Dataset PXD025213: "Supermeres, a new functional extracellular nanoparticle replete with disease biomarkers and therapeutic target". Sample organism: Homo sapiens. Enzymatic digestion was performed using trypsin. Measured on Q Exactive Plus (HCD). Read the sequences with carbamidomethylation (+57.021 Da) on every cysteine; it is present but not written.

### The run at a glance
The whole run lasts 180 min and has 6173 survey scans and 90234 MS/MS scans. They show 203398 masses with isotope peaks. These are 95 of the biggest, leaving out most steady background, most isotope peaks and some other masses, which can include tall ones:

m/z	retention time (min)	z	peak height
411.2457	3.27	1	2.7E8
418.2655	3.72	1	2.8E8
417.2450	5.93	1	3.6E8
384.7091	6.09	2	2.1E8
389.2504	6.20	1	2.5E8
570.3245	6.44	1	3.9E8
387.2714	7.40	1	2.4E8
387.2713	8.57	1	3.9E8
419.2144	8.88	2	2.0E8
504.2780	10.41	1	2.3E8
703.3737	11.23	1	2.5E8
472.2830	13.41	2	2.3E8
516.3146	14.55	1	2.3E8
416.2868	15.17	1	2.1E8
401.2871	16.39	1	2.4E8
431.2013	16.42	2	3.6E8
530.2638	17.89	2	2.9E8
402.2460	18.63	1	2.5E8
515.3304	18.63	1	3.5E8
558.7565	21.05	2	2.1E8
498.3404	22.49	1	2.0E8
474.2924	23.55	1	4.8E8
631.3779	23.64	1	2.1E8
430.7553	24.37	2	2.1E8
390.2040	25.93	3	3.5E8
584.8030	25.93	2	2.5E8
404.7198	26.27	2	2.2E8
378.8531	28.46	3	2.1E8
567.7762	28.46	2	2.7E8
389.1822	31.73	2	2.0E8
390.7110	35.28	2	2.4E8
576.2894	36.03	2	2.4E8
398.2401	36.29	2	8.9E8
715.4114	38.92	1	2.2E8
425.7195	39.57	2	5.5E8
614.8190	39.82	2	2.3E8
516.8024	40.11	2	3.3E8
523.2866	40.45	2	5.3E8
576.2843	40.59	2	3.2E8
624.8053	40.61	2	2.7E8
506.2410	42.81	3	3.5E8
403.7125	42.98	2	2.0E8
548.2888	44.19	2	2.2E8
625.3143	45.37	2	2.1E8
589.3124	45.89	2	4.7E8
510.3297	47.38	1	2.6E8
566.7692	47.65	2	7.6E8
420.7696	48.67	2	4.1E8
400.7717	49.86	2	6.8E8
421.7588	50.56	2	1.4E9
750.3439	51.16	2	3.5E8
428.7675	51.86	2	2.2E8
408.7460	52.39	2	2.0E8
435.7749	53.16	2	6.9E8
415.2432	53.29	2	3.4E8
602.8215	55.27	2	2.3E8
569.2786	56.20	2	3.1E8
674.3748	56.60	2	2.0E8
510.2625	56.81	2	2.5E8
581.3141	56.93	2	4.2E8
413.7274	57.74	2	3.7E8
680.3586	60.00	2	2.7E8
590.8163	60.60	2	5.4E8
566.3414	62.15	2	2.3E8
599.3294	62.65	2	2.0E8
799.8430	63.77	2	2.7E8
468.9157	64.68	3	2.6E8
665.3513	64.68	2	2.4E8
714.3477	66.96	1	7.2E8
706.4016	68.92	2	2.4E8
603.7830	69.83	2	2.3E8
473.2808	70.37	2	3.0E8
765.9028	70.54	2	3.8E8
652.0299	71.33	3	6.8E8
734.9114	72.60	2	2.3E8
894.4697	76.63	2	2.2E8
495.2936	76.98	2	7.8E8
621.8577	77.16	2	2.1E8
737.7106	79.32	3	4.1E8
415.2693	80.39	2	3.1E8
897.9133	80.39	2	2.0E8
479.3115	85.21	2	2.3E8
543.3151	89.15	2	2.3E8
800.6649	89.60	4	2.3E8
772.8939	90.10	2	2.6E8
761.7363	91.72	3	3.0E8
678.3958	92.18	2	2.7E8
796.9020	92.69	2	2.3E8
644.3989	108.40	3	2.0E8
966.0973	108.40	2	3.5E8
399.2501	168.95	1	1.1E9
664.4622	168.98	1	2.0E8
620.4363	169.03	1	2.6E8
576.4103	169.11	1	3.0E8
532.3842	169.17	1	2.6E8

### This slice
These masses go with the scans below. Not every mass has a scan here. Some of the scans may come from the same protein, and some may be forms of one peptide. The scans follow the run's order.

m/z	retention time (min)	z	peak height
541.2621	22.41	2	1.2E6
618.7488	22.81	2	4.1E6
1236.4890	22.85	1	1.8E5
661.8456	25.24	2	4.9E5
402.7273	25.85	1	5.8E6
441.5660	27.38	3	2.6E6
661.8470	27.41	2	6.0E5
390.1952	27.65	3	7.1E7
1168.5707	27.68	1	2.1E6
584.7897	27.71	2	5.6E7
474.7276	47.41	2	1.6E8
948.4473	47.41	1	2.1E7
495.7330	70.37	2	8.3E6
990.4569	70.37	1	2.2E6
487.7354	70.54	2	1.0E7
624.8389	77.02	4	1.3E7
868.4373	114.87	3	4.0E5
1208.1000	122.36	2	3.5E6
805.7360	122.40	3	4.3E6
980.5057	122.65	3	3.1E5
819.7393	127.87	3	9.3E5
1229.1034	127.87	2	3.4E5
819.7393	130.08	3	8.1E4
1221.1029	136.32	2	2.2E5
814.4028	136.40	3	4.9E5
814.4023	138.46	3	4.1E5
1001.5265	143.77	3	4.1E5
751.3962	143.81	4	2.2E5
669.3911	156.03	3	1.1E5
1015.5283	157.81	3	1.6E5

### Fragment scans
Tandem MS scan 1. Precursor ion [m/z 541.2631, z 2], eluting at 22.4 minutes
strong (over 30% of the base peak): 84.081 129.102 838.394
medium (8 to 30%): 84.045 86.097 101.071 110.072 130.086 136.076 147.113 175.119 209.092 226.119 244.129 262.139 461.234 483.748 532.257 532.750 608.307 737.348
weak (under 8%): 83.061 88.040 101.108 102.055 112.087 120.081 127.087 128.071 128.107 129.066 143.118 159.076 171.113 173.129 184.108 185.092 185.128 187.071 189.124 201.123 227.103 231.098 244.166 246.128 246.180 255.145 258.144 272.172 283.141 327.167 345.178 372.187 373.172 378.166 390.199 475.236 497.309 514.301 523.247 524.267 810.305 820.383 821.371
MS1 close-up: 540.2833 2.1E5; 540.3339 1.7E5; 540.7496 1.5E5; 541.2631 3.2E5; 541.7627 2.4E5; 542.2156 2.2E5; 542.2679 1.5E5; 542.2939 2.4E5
Identified fragments: 147.113: y1, 262.139: y2, 390.199: y3, 461.234: y4, 608.307: y5, 737.348: y6, 838.394: y7, 483.748: y8++, 244.129: b2, 345.178: b3, 820.383: b7, 129.102: y1-H2O, 130.086: y1-NH3, 372.187: y3-H2O, 373.172: y3-NH3, 821.371: y7-NH3, 475.236: y8-NH3++, 226.119: b2-H2O, 227.103: b2-NH3, 327.167: b3-H2O, 88.040: a1, 532.257: prec-H2O++, 532.750: prec-NH3++, 231.098: internal TE, 378.166: internal TEF, 84.045: immonium E-H2O, 84.081: immonium K-NH3, 101.071: immonium Q, 101.108: immonium K, 102.055: immonium E, 120.081: immonium F
Leading candidate: DKTEFAQDK [99%]
Protein: tRNA (adenine(58)-N(1))-methyltransferase non-catalytic subunit TRM6 (TRMT6, Q9UJA5)

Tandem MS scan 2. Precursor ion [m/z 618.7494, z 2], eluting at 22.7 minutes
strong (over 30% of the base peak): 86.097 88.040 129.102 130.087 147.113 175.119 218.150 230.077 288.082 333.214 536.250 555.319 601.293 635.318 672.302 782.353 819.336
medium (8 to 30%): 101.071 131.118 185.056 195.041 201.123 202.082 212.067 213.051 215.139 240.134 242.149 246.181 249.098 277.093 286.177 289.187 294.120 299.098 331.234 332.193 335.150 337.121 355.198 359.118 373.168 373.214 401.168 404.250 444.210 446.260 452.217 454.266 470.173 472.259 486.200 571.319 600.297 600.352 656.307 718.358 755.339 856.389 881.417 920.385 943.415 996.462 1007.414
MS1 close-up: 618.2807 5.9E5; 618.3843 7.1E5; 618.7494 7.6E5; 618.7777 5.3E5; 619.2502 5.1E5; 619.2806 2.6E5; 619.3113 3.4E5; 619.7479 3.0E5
Identified fragments: 147.113: y1, 218.150: y2, 289.187: y3, 452.217: y4, 672.302: y6, 819.336: y7, 920.385: y8, 1007.414: y9, 230.077: b2, 129.102: y1-H2O, 130.087: y1-NH3, 201.123: y2-NH3, 755.339: y7-CH4SO, 856.389: y8-CH4SO, 943.415: y9-CH4SO, 212.067: b2-H2O, 213.051: b2-NH3, 299.098: b3-H2O, 88.040: a1, 202.082: a2
Leading candidate: DNSTM[+15.9949]GYM[+31.9898]AAK [90%]
Protein: Heat shock protein HSP 90-alpha (HSP90AA1, P07900)

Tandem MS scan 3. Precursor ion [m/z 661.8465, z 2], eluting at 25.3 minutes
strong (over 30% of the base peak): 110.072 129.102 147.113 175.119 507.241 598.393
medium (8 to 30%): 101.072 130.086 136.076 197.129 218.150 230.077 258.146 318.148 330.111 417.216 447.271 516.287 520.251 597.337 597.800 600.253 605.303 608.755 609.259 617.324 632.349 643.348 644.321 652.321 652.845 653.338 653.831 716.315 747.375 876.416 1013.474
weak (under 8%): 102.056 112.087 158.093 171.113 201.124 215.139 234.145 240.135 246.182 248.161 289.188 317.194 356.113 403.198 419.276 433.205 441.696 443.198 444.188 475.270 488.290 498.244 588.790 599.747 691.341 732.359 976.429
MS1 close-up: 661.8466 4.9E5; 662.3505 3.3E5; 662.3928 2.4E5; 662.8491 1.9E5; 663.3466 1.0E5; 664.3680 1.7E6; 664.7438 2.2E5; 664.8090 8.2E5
Identified fragments: 147.113: y1, 632.349: y5, 747.375: y6, 876.416: y7, 1013.474: y8, 507.241: y8++, 197.129: b2, 447.271: b4, 691.341: b6, 588.790: b10++, 129.102: y1-H2O, 130.086: y1-NH3, 419.276: a4, 652.845: prec-H2O++, 101.072: immonium Q, 102.056: immonium E, 110.072: immonium H, 112.087: immonium R-NH3
Leading candidate: [+26.0157]-LGIHEDSQNRK [45%]; something unlisted [55%]
Protein: Heat shock protein HSP 90-alpha (HSP90AA1, P07900), if the peptide is right

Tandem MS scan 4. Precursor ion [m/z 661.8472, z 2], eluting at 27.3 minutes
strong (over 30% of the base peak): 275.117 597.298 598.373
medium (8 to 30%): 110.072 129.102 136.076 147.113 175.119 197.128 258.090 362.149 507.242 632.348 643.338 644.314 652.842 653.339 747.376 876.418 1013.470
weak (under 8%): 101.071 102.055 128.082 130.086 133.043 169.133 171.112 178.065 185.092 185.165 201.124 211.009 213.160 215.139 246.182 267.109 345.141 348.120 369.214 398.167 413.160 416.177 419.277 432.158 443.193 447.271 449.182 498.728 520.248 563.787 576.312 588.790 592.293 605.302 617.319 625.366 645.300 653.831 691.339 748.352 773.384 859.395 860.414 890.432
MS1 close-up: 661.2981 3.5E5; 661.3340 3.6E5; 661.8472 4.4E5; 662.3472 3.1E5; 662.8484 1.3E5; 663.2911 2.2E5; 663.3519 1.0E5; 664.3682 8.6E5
Identified fragments: 147.113: y1, 632.348: y5, 747.376: y6, 876.418: y7, 1013.470: y8, 507.242: y8++, 563.787: y9++, 592.293: y10++, 197.128: b2, 447.271: b4, 576.312: b5, 691.339: b6, 588.790: b10++, 129.102: y1-H2O, 130.086: y1-NH3, 859.395: y7-NH3, 498.728: y8-NH3++, 169.133: a2, 419.277: a4, 652.842: prec-H2O++, 101.071: immonium Q, 102.055: immonium E, 110.072: immonium H, 653.339: prec-H2O++ isotope
Leading candidate: [+26.0157]-LGIHEDSQNRK [75%]; something unlisted [25%]
Protein: Heat shock protein HSP 90-alpha (HSP90AA1, P07900), if the peptide is right

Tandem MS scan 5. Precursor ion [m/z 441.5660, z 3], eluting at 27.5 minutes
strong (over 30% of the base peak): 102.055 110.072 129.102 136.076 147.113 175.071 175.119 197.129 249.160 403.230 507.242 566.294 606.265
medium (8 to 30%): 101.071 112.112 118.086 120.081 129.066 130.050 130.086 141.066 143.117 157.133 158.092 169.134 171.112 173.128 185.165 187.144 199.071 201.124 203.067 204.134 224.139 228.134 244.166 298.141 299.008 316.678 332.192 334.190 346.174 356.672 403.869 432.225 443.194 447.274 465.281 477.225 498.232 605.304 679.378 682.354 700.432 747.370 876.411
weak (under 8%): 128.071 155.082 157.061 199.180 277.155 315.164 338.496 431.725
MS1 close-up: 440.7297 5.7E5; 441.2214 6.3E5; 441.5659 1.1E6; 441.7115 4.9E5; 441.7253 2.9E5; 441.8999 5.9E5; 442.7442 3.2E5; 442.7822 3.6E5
Identified fragments: 147.113: y1, 316.678: y5++, 747.370: y6, 876.411: y7, 507.242: y8++, 338.496: y8+++, 197.129: b2, 447.274: b4, 224.139: b4++, 346.174: b6++, 129.102: y1-H2O, 130.086: y1-NH3, 498.232: y8-H2O++, 112.112: a1, 169.134: a2, 101.071: immonium Q, 102.055: immonium E, 110.072: immonium H
Leading candidate: [+26.0157]-LGIHEDSQNRK [30%]; something unlisted [70%]
Protein: Heat shock protein HSP 90-alpha (HSP90AA1, P07900), if the peptide is right

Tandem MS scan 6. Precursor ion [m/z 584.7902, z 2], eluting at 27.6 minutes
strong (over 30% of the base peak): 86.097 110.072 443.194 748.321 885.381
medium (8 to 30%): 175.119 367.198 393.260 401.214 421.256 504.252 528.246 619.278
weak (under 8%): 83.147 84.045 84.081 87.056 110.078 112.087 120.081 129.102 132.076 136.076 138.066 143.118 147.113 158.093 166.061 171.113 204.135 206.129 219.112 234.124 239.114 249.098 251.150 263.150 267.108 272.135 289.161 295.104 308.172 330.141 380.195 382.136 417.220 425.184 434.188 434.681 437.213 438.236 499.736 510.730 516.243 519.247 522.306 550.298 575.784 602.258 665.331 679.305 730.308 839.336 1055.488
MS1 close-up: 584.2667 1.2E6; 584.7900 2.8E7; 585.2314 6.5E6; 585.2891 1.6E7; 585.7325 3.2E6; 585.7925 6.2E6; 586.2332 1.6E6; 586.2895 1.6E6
Identified fragments: 175.119: y1, 289.161: y2, 417.220: y3, 504.252: y4, 619.278: y5, 748.321: y6, 885.381: y7, 443.194: y7++, 499.736: y8++, 1055.488: y9, 528.246: y9++, 171.113: b2, 421.256: b4, 550.298: b5, 665.331: b6, 158.093: y1-NH3, 272.135: y2-NH3, 602.258: y5-NH3, 730.308: y6-H2O, 434.188: y7-H2O++, 434.681: y7-NH3++, 143.118: a2, 393.260: a4, 522.306: a5, 575.784: prec-H2O++, 239.114: internal HE-CO, 249.098: internal HE-H2O, 251.150: internal IH, 267.108: internal HE, 308.172: internal GIH, 330.141: internal SQN, 380.195: internal IHE, 382.136: internal HED, 437.213: internal GIHE, 84.045: immonium E-H2O, 86.097: immonium L/I, 87.056: immonium N, 110.072: immonium H, 112.087: immonium R-NH3
Leading candidate: LGIHEDSQNR [99%]
Protein: Heat shock protein HSP 90-alpha (HSP90AA1, P07900)
Likely interfering peptide: ESNCYDPER/2 at m/z 585.23, with 401.214: y3, 516.243: y4, 679.305: y5, 839.336: y6

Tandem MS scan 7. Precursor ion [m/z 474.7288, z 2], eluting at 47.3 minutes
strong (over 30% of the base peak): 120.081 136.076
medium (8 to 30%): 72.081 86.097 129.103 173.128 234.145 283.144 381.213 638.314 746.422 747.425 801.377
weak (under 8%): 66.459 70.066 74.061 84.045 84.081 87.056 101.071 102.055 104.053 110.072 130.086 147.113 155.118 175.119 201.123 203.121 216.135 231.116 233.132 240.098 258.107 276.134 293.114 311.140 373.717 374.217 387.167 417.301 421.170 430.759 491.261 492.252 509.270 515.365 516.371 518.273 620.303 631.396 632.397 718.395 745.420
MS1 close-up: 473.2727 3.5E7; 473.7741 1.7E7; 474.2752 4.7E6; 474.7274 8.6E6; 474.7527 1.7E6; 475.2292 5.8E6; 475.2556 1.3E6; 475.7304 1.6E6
Identified fragments: 147.113: y1, 234.145: y2, 381.213: y3, 509.270: y4, 638.314: y5, 801.377: y6, 311.140: b2, 129.103: y1-H2O, 130.086: y1-NH3, 216.135: y2-H2O, 491.261: y4-H2O, 620.303: y5-H2O, 283.144: a2, 240.098: internal EQ-H2O, 258.107: internal EQ, 276.134: internal QF, 293.114: internal YE, 421.170: internal YEQ, 84.045: immonium E-H2O, 84.081: immonium K-NH3, 101.071: immonium Q, 102.055: immonium E, 120.081: immonium F, 136.076: immonium Y
Leading candidate: FYEQFSK [99%]
Protein: Heat shock protein HSP 90-alpha (HSP90AA1, P07900)

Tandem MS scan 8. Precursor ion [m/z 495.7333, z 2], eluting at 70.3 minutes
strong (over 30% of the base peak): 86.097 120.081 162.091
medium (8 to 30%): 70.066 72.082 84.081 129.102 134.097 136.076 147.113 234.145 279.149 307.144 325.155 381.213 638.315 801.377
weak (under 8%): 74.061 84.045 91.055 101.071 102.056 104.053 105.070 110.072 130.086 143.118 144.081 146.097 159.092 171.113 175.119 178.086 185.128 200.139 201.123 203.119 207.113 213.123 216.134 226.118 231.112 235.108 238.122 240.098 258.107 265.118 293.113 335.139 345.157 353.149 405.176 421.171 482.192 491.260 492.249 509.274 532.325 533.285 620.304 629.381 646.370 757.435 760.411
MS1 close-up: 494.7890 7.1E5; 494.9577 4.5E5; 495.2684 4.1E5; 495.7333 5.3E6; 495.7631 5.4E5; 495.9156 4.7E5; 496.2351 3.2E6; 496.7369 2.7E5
Against scan 7, the neutral mass is about 42.01 Da heavier. Shared peaks include that scan's y1, y2, y3, y4, y5 and y6. Moved by the same mass: that scan's b2 to 353.149.
Identified fragments: 147.113: y1, 234.145: y2, 381.213: y3, 509.274: y4, 638.315: y5, 801.377: y6, 353.149: b2, 482.192: b3, 129.102: y1-H2O, 130.086: y1-NH3, 216.134: y2-H2O, 491.260: y4-H2O, 492.249: y4-NH3, 620.304: y5-H2O, 335.139: b2-H2O, 162.091: a1, 325.155: a2, 207.113: internal FS-CO, 235.108: internal FS, 240.098: internal EQ-H2O, 258.107: internal EQ, 265.118: internal YE-CO, 293.113: internal YE, 405.176: internal EQF, 421.171: internal YEQ, 84.045: immonium E-H2O, 84.081: immonium K-NH3, 101.071: immonium Q, 102.056: immonium E, 120.081: immonium F, 136.076: immonium Y
Leading candidate: [+42.0106]-FYEQFSK [90%]
Protein: Heat shock protein HSP 90-alpha (HSP90AA1, P07900)

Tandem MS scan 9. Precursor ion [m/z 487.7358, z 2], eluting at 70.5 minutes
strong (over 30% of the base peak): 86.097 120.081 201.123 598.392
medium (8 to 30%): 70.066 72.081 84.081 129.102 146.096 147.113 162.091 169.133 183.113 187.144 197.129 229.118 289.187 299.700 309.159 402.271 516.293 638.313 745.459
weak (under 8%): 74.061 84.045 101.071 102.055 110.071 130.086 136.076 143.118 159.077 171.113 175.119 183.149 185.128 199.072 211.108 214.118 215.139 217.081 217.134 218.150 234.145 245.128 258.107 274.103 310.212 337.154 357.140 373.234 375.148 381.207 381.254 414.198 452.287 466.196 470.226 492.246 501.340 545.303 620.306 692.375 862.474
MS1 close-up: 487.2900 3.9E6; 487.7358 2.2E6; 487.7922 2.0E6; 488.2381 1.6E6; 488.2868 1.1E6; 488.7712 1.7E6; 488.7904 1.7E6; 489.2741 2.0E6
Compared with scan 7, this peptide measures about 26.01 Da heavier. The peaks in common include scan 7's y1, y2 and y5. Shifted by that mass: that scan's b2 to 337.154.
Identified fragments: 147.113: y1, 234.145: y2, 638.313: y5, 337.154: b2, 466.196: b3, 129.102: y1-H2O, 130.086: y1-NH3, 492.246: y4-NH3, 620.306: y5-H2O, 146.096: a1, 309.159: a2, 84.045: immonium E-H2O, 84.081: immonium K-NH3, 101.071: immonium Q, 102.055: immonium E, 120.081: immonium F, 136.076: immonium Y
Leading candidate: [+26.0157]-FYEQFSK [70%]; something unlisted [30%]
Protein: Heat shock protein HSP 90-alpha (HSP90AA1, P07900), if the peptide is right

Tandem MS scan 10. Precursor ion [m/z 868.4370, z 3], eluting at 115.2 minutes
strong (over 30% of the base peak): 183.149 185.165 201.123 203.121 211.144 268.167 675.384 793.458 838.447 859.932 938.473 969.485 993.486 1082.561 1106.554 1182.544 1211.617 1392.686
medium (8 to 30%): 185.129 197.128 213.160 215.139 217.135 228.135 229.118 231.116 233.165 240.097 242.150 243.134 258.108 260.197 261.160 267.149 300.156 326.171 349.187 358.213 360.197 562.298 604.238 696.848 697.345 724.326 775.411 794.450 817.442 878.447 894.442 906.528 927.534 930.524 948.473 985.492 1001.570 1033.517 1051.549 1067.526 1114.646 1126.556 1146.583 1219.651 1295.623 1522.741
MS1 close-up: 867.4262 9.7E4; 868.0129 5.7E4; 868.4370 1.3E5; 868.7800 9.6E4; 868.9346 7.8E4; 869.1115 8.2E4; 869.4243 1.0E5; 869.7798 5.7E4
Identified fragments: 260.197: y2, 775.411: y6, 938.473: y7, 1067.526: y8, 1182.544: y9, 1295.623: y10, 1392.686: y11, 696.848: y11++, 562.298: b5, 675.384: b6, 838.447: b7, 969.485: b8, 1082.561: b9, 1211.617: b10, 1126.556: y18-H2O++, 300.156: internal GLE, 326.171: internal PID, 697.345: y11++ isotope
Leading candidate: [+26.0157]-HGLEVIYMIEPIDEYCVQQLK [55%]; something unlisted [45%]
Protein: Heat shock protein HSP 90-alpha (HSP90AA1, P07900), if the peptide is right

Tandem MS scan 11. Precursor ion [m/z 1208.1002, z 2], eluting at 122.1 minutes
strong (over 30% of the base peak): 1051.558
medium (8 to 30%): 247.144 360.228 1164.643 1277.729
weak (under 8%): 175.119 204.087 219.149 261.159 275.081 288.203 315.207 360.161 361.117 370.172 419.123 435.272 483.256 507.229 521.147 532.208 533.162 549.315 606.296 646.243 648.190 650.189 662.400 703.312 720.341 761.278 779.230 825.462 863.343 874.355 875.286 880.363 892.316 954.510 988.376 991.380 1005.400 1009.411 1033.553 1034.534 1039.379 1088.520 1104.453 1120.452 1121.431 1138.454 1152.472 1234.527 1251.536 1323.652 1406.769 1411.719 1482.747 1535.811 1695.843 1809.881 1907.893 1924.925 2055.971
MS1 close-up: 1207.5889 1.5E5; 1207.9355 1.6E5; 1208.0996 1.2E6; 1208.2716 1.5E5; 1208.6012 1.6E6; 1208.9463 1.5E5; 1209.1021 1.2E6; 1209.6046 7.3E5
Identified fragments: 175.119: y1, 288.203: y2, 435.272: y3, 549.315: y4, 662.400: y5, 825.462: y6, 954.510: y7, 1051.558: y8, 1164.643: y9, 1277.729: y10, 1406.769: y11, 1535.811: y12, 1695.843: y13, 1809.881: y14, 1924.925: y15, 247.144: b2, 360.228: b3, 606.296: b5, 720.341: b6, 880.363: b7, 1009.411: b8, 1138.454: b9, 1251.536: b10, 1033.553: y8-H2O, 1034.534: y8-NH3, 1907.893: y15-NH3, 703.312: b6-NH3, 863.343: b7-NH3, 1120.452: b9-H2O, 1121.431: b9-NH3, 219.149: a2, 261.159: internal FI, 275.081: internal NC, 360.161: internal IMD, 361.117: internal MDN, 419.123: internal CEE, 507.229: internal FIMD, 521.147: internal MDNC, 532.208: internal CEEL
Leading candidate: VFIMDNCEELIPEYLNFIR [99%]
Protein: Heat shock protein HSP 90-alpha (HSP90AA1, P07900)

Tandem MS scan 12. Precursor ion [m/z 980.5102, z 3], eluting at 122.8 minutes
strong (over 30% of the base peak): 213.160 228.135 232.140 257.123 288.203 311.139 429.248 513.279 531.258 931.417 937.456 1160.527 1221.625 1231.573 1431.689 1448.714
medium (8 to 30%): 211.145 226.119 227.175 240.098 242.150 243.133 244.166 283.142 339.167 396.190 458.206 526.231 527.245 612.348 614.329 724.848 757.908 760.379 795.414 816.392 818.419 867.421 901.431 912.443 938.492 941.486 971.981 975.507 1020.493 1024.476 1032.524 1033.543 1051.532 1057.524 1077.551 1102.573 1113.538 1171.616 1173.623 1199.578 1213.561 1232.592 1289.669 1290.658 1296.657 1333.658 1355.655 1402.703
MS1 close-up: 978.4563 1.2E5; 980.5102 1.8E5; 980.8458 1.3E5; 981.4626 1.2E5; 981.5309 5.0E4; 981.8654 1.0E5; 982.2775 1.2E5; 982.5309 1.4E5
Identified fragments: 288.203: y2, 614.329: y5, 816.392: y7, 931.417: y8, 1160.527: y10, 1231.573: y11, 1431.689: y13, 941.486: b8, 1296.657: b11, 1213.561: y11-H2O
Leading candidate: KPTE[+14.0157]TQELVQQVLSLATQDSDNPDLR [15%]; KPTETQE[+14.0157]LVQQVLSLATQDSDNPDLR [15%]; K[+14.0157]PTETQELVQQVLSLATQDSDNPDLR [5%]; something unlisted [65%]
The fragments leave the site open.
Protein: AP-1 complex subunit beta-1 (AP1B1, Q10567), if the peptide is right

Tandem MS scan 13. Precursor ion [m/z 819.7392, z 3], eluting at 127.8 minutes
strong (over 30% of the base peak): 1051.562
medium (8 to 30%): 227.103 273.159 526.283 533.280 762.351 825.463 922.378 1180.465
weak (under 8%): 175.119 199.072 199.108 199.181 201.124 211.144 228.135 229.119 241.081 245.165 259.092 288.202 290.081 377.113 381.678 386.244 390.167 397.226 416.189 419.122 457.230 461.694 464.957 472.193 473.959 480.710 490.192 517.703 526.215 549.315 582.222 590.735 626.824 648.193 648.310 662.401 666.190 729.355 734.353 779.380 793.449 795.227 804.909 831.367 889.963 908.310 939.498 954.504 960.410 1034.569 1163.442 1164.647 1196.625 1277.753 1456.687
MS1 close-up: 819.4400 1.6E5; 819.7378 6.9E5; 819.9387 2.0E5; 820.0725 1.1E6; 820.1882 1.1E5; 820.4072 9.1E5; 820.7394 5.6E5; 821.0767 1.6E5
Relative to scan 11, this peptide measures about 42.01 Da heavier. Shared peaks include that scan's y1, y2, y4, y5, y6, y7, y8 and y9. Shifted by that mass: scan 11's b5 to 648.310, b6 to 762.351, b7 to 922.378, b9 to 1180.465.
Identified fragments: 175.119: y1, 288.202: y2, 549.315: y4, 662.401: y5, 825.463: y6, 954.504: y7, 1051.562: y8, 526.283: y8++, 1164.647: y9, 273.159: b2, 386.244: b3, 533.280: b4, 648.310: b5, 762.351: b6, 922.378: b7, 1180.465: b9, 1163.442: b9-NH3, 245.165: a2, 734.353: a6, 199.108: internal PE-CO, 211.144: internal IP, 227.103: internal PE, 228.135: internal LN, 241.081: internal EE-H2O, 259.092: internal EE, 290.081: internal CE, 377.113: internal M[+15.9949]DN, 390.167: internal PEY, 419.122: internal CEE
Leading candidate: [+26.0157]-VFIM[+15.9949]DNCEELIPEYLNFIR [85%]; something unlisted [15%]
Protein: Heat shock protein HSP 90-alpha (HSP90AA1, P07900)

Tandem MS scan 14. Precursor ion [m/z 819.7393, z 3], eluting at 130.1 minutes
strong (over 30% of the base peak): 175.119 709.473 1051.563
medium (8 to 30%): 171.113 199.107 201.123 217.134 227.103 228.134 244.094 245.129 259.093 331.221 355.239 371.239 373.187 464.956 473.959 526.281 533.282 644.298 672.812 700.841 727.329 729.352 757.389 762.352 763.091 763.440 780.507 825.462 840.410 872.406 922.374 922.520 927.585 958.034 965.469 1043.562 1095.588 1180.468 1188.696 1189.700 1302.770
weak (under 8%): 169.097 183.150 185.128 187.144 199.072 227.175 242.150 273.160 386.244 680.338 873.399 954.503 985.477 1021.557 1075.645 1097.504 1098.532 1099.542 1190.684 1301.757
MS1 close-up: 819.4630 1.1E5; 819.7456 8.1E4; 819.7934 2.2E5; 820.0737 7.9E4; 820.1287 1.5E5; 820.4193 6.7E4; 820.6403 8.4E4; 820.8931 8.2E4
Same precursor as scan 13, but 2 min later. Shared peaks include scan 13's b6, b7, b9, y1, y6, y7, y8 and y8++.
Identified fragments: 175.119: y1, 825.462: y6, 954.503: y7, 1051.563: y8, 526.281: y8++, 273.160: b2, 386.244: b3, 533.282: b4, 762.352: b6, 922.374: b7, 1180.468: b9
Leading candidate: [+26.0157]-VFIM[+15.9949]DNCEELIPEYLNFIR [85%]; something unlisted [15%]
Protein: Heat shock protein HSP 90-alpha (HSP90AA1, P07900)

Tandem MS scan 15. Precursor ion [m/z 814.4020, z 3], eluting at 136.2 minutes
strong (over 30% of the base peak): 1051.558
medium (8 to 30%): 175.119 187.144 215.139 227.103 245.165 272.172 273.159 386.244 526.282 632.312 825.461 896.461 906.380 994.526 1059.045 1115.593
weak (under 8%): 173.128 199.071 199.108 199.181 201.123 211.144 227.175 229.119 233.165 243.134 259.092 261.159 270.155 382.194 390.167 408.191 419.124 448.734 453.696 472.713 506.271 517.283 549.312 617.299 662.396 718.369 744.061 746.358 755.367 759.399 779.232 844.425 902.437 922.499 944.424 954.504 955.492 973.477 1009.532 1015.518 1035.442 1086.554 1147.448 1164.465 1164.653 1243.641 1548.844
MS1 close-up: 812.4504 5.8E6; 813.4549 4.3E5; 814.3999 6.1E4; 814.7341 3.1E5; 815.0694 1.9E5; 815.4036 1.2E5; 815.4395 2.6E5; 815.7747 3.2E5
Relative to scan 13, the neutral mass is about 16.01 Da lighter. Shared peaks include scan 13's y1, y4, y5, y6, y7, y8, y8++ and y9. Moved by the same mass: scan 13's b5 to 632.312, b7 to 906.380, b9 to 1164.465.
Identified fragments: 175.119: y1, 549.312: y4, 662.396: y5, 825.461: y6, 954.504: y7, 1051.558: y8, 526.282: y8++, 1164.653: y9, 273.159: b2, 386.244: b3, 517.283: b4, 632.312: b5, 746.358: b6, 906.380: b7, 1035.442: b8, 1164.465: b9, 759.399: y12-H2O++, 1147.448: b9-NH3, 245.165: a2, 199.108: internal PE-CO, 199.181: internal LI-CO, 211.144: internal IP, 215.139: internal EL-CO, 227.103: internal PE, 227.175: internal LI, 233.165: internal FI-CO, 243.134: internal EL, 259.092: internal EE, 261.159: internal FI, 390.167: internal PEY, 419.124: internal CEE
Leading candidate: [+26.0157]-VFIMDNCEELIPEYLNFIR [90%]
Protein: Heat shock protein HSP 90-alpha (HSP90AA1, P07900)

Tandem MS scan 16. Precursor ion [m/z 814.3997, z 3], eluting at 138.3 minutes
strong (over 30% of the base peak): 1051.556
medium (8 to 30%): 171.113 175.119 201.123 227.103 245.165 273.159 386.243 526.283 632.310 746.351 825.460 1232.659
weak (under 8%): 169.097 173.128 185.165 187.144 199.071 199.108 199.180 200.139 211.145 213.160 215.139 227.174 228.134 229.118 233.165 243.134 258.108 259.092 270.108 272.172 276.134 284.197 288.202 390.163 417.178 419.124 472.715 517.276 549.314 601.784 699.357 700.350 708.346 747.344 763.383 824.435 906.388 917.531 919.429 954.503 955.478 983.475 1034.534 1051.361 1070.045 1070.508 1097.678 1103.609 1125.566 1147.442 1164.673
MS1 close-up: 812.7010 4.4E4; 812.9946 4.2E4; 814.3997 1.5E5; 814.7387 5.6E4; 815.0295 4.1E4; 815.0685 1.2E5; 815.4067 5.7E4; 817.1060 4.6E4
Same precursor as scan 15, but 2 min later. Recurring here: that scan's b6, b7, y1, y4, y6, y7, y8 and y8++.
Identified fragments: 175.119: y1, 288.202: y2, 549.314: y4, 825.460: y6, 954.503: y7, 1051.556: y8, 526.283: y8++, 273.159: b2, 386.243: b3, 632.310: b5, 746.351: b6, 906.388: b7, 1034.534: y8-NH3, 1147.442: b9-NH3, 245.165: a2, 199.108: internal PE-CO, 199.180: internal LI-CO, 200.139: internal LN-CO, 211.145: internal IP, 215.139: internal EL-CO, 227.103: internal PE, 227.174: internal LI, 228.134: internal LN, 243.134: internal EL, 259.092: internal EE, 390.163: internal PEY, 419.124: internal CEE
Leading candidate: [+26.0157]-VFIMDNCEELIPEYLNFIR [85%]; something unlisted [15%]
Protein: Heat shock protein HSP 90-alpha (HSP90AA1, P07900)

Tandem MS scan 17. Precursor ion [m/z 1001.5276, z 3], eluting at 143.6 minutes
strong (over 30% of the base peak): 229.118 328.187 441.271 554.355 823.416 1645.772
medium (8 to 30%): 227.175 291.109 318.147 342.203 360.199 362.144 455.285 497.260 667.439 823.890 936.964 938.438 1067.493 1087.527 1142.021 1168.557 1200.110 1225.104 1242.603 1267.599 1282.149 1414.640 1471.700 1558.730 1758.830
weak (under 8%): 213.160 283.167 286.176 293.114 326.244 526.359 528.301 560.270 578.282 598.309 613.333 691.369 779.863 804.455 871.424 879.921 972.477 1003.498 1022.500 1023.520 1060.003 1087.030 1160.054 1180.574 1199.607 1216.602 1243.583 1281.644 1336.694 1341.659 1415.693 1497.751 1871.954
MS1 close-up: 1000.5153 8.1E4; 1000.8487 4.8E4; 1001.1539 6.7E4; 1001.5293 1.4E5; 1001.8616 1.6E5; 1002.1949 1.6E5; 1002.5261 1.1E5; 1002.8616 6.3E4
Identified fragments: 360.199: y3, 497.260: y4, 598.309: y5, 823.416: y7, 938.438: y8, 1067.493: y9, 1180.574: y10, 1267.599: y11, 1471.700: y13, 1558.730: y14, 779.863: y14++, 1645.772: y15, 1758.830: y16, 879.921: y16++, 1871.954: y17, 1022.500: y19++, 1087.030: y20++, 1168.557: y21++, 1225.104: y22++, 1281.644: y23++, 229.118: b2, 328.187: b3, 441.271: b4, 554.355: b5, 667.439: b6, 871.424: y16-NH3++, 1160.054: y21-NH3++, 1216.602: y22-NH3++, 526.359: a5, 213.160: internal LV, 227.175: internal IL, 286.176: internal TAL, 293.114: internal YE, 326.244: internal LVI, 1087.527: y20++ isotope
Leading candidate: DLVILLYETALLSSGFSLEDPQTHANR [99%]
Protein: Heat shock protein HSP 90-alpha (HSP90AA1, P07900)

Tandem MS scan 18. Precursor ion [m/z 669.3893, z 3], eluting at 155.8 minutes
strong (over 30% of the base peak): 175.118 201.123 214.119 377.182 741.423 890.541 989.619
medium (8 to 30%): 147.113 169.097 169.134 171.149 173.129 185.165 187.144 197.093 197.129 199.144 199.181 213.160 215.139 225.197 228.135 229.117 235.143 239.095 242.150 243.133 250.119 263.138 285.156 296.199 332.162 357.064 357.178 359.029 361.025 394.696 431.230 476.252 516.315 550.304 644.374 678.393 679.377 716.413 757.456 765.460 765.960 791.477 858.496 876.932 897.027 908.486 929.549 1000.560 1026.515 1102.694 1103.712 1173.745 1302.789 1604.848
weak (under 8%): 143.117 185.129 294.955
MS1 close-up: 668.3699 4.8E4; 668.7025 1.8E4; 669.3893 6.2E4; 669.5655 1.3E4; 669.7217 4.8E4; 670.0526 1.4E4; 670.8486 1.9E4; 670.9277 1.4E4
Identified fragments: 175.118: y1, 550.304: y4, 678.393: y5, 791.477: y6, 890.541: y7, 989.619: y8, 1102.694: y9, 1173.745: y10, 1302.789: y11, 716.413: y12++, 765.960: y13++, 897.027: y15++, 214.119: b2, 377.182: b3, 476.252: b4, 197.093: b2-NH3
Leading candidate: VNYVVQ[+0.9840]EAIVVIKDIFR [55%]; VNYVVQEAIVVIKDIFR at M+1 [40%]
The 1 Da shift has two readings: isotope or deamidation.
Protein: AP-1 complex subunit beta-1 (AP1B1, Q10567)

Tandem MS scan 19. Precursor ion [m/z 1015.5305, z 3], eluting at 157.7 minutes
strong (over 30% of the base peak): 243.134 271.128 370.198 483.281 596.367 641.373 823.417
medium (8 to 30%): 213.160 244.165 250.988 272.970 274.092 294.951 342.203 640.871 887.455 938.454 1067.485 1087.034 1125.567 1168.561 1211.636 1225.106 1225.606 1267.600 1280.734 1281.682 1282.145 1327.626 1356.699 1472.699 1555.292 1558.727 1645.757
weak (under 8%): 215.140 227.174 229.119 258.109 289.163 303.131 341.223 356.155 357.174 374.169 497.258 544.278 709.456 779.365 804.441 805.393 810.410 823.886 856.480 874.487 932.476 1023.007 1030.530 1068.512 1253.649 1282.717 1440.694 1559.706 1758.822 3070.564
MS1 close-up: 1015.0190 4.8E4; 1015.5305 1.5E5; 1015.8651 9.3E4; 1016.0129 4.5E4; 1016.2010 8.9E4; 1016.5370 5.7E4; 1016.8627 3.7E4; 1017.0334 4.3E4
Against scan 17, the neutral mass is about 42.01 Da heavier. Recurring here: scan 17's y9, y11, y14, y15, y16, y20++, y21++ and y22++. Moved by the same mass: that scan's b2 to 271.128, b3 to 370.198, b4 to 483.281, b5 to 596.367, b6 to 709.456.
Identified fragments: 289.163: y2, 497.258: y4, 823.417: y7, 938.454: y8, 1067.485: y9, 1267.600: y11, 1558.727: y14, 1645.757: y15, 1758.822: y16, 1087.034: y20++, 1168.561: y21++, 1225.106: y22++, 271.128: b2, 370.198: b3, 483.281: b4, 596.367: b5, 709.456: b6, 243.134: a2, 342.203: a3, 213.160: internal LV, 227.174: internal IL
Leading candidate: [+42.0106]-DLVILLYETALLSSGFSLEDPQTHANR [85%]; something unlisted [15%]
Protein: Heat shock protein HSP 90-alpha (HSP90AA1, P07900)

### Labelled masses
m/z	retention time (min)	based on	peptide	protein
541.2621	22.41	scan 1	DKTEFAQDK	TRMT6
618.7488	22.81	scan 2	DNSTM[+15.9949]GYM[+31.9898]AAK	HSP90AA1
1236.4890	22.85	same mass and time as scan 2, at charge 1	DNSTM[+15.9949]GYM[+31.9898]AAK	HSP90AA1
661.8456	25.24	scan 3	[+26.0157]-LGIHEDSQNRK (only a guess)	HSP90AA1, if the peptide is right
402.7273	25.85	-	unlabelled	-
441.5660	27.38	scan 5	[+26.0157]-LGIHEDSQNRK (only a guess)	HSP90AA1, if the peptide is right
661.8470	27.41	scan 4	[+26.0157]-LGIHEDSQNRK (uncertain)	HSP90AA1, if the peptide is right
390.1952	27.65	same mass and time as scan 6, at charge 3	LGIHEDSQNR	HSP90AA1
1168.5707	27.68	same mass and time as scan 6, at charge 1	LGIHEDSQNR	HSP90AA1
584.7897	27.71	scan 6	LGIHEDSQNR	HSP90AA1
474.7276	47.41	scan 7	FYEQFSK	HSP90AA1
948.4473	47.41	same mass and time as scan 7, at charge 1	FYEQFSK	HSP90AA1
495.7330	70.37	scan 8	[+42.0106]-FYEQFSK	HSP90AA1
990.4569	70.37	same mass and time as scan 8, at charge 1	[+42.0106]-FYEQFSK	HSP90AA1
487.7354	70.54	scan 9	[+26.0157]-FYEQFSK (uncertain)	HSP90AA1, if the peptide is right
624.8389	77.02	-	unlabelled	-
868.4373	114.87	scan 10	[+26.0157]-HGLEVIYMIEPIDEYCVQQLK (uncertain)	HSP90AA1, if the peptide is right
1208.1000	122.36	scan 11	VFIMDNCEELIPEYLNFIR	HSP90AA1
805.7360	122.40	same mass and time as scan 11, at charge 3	VFIMDNCEELIPEYLNFIR	HSP90AA1
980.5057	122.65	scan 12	KPTE[+14.0157]TQELVQQVLSLATQDSDNPDLR (only a guess)	AP1B1, if the peptide is right
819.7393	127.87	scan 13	[+26.0157]-VFIM[+15.9949]DNCEELIPEYLNFIR	HSP90AA1
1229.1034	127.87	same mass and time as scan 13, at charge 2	[+26.0157]-VFIM[+15.9949]DNCEELIPEYLNFIR	HSP90AA1
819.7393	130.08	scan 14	[+26.0157]-VFIM[+15.9949]DNCEELIPEYLNFIR	HSP90AA1
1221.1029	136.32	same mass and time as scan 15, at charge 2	[+26.0157]-VFIMDNCEELIPEYLNFIR	HSP90AA1
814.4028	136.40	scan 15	[+26.0157]-VFIMDNCEELIPEYLNFIR	HSP90AA1
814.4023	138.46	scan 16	[+26.0157]-VFIMDNCEELIPEYLNFIR	HSP90AA1
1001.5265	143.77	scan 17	DLVILLYETALLSSGFSLEDPQTHANR	HSP90AA1
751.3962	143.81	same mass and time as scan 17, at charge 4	DLVILLYETALLSSGFSLEDPQTHANR	HSP90AA1
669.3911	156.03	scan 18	VNYVVQ[+0.9840]EAIVVIKDIFR (uncertain)	AP1B1
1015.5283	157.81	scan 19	[+42.0106]-DLVILLYETALLSSGFSLEDPQTHANR	HSP90AA1

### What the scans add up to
- Scans 2, 6, 7, 8, 11, 13, 14, 15, 16, 17 and 19: 5 peptides of Heat shock protein HSP 90-alpha (HSP90AA1, P07900). These scans cover residues 368-386, 437-443, 447-456, 621-631 and 661-687 of its 732 residues. Scans 3, 4, 5, 9 and 10 may belong here too.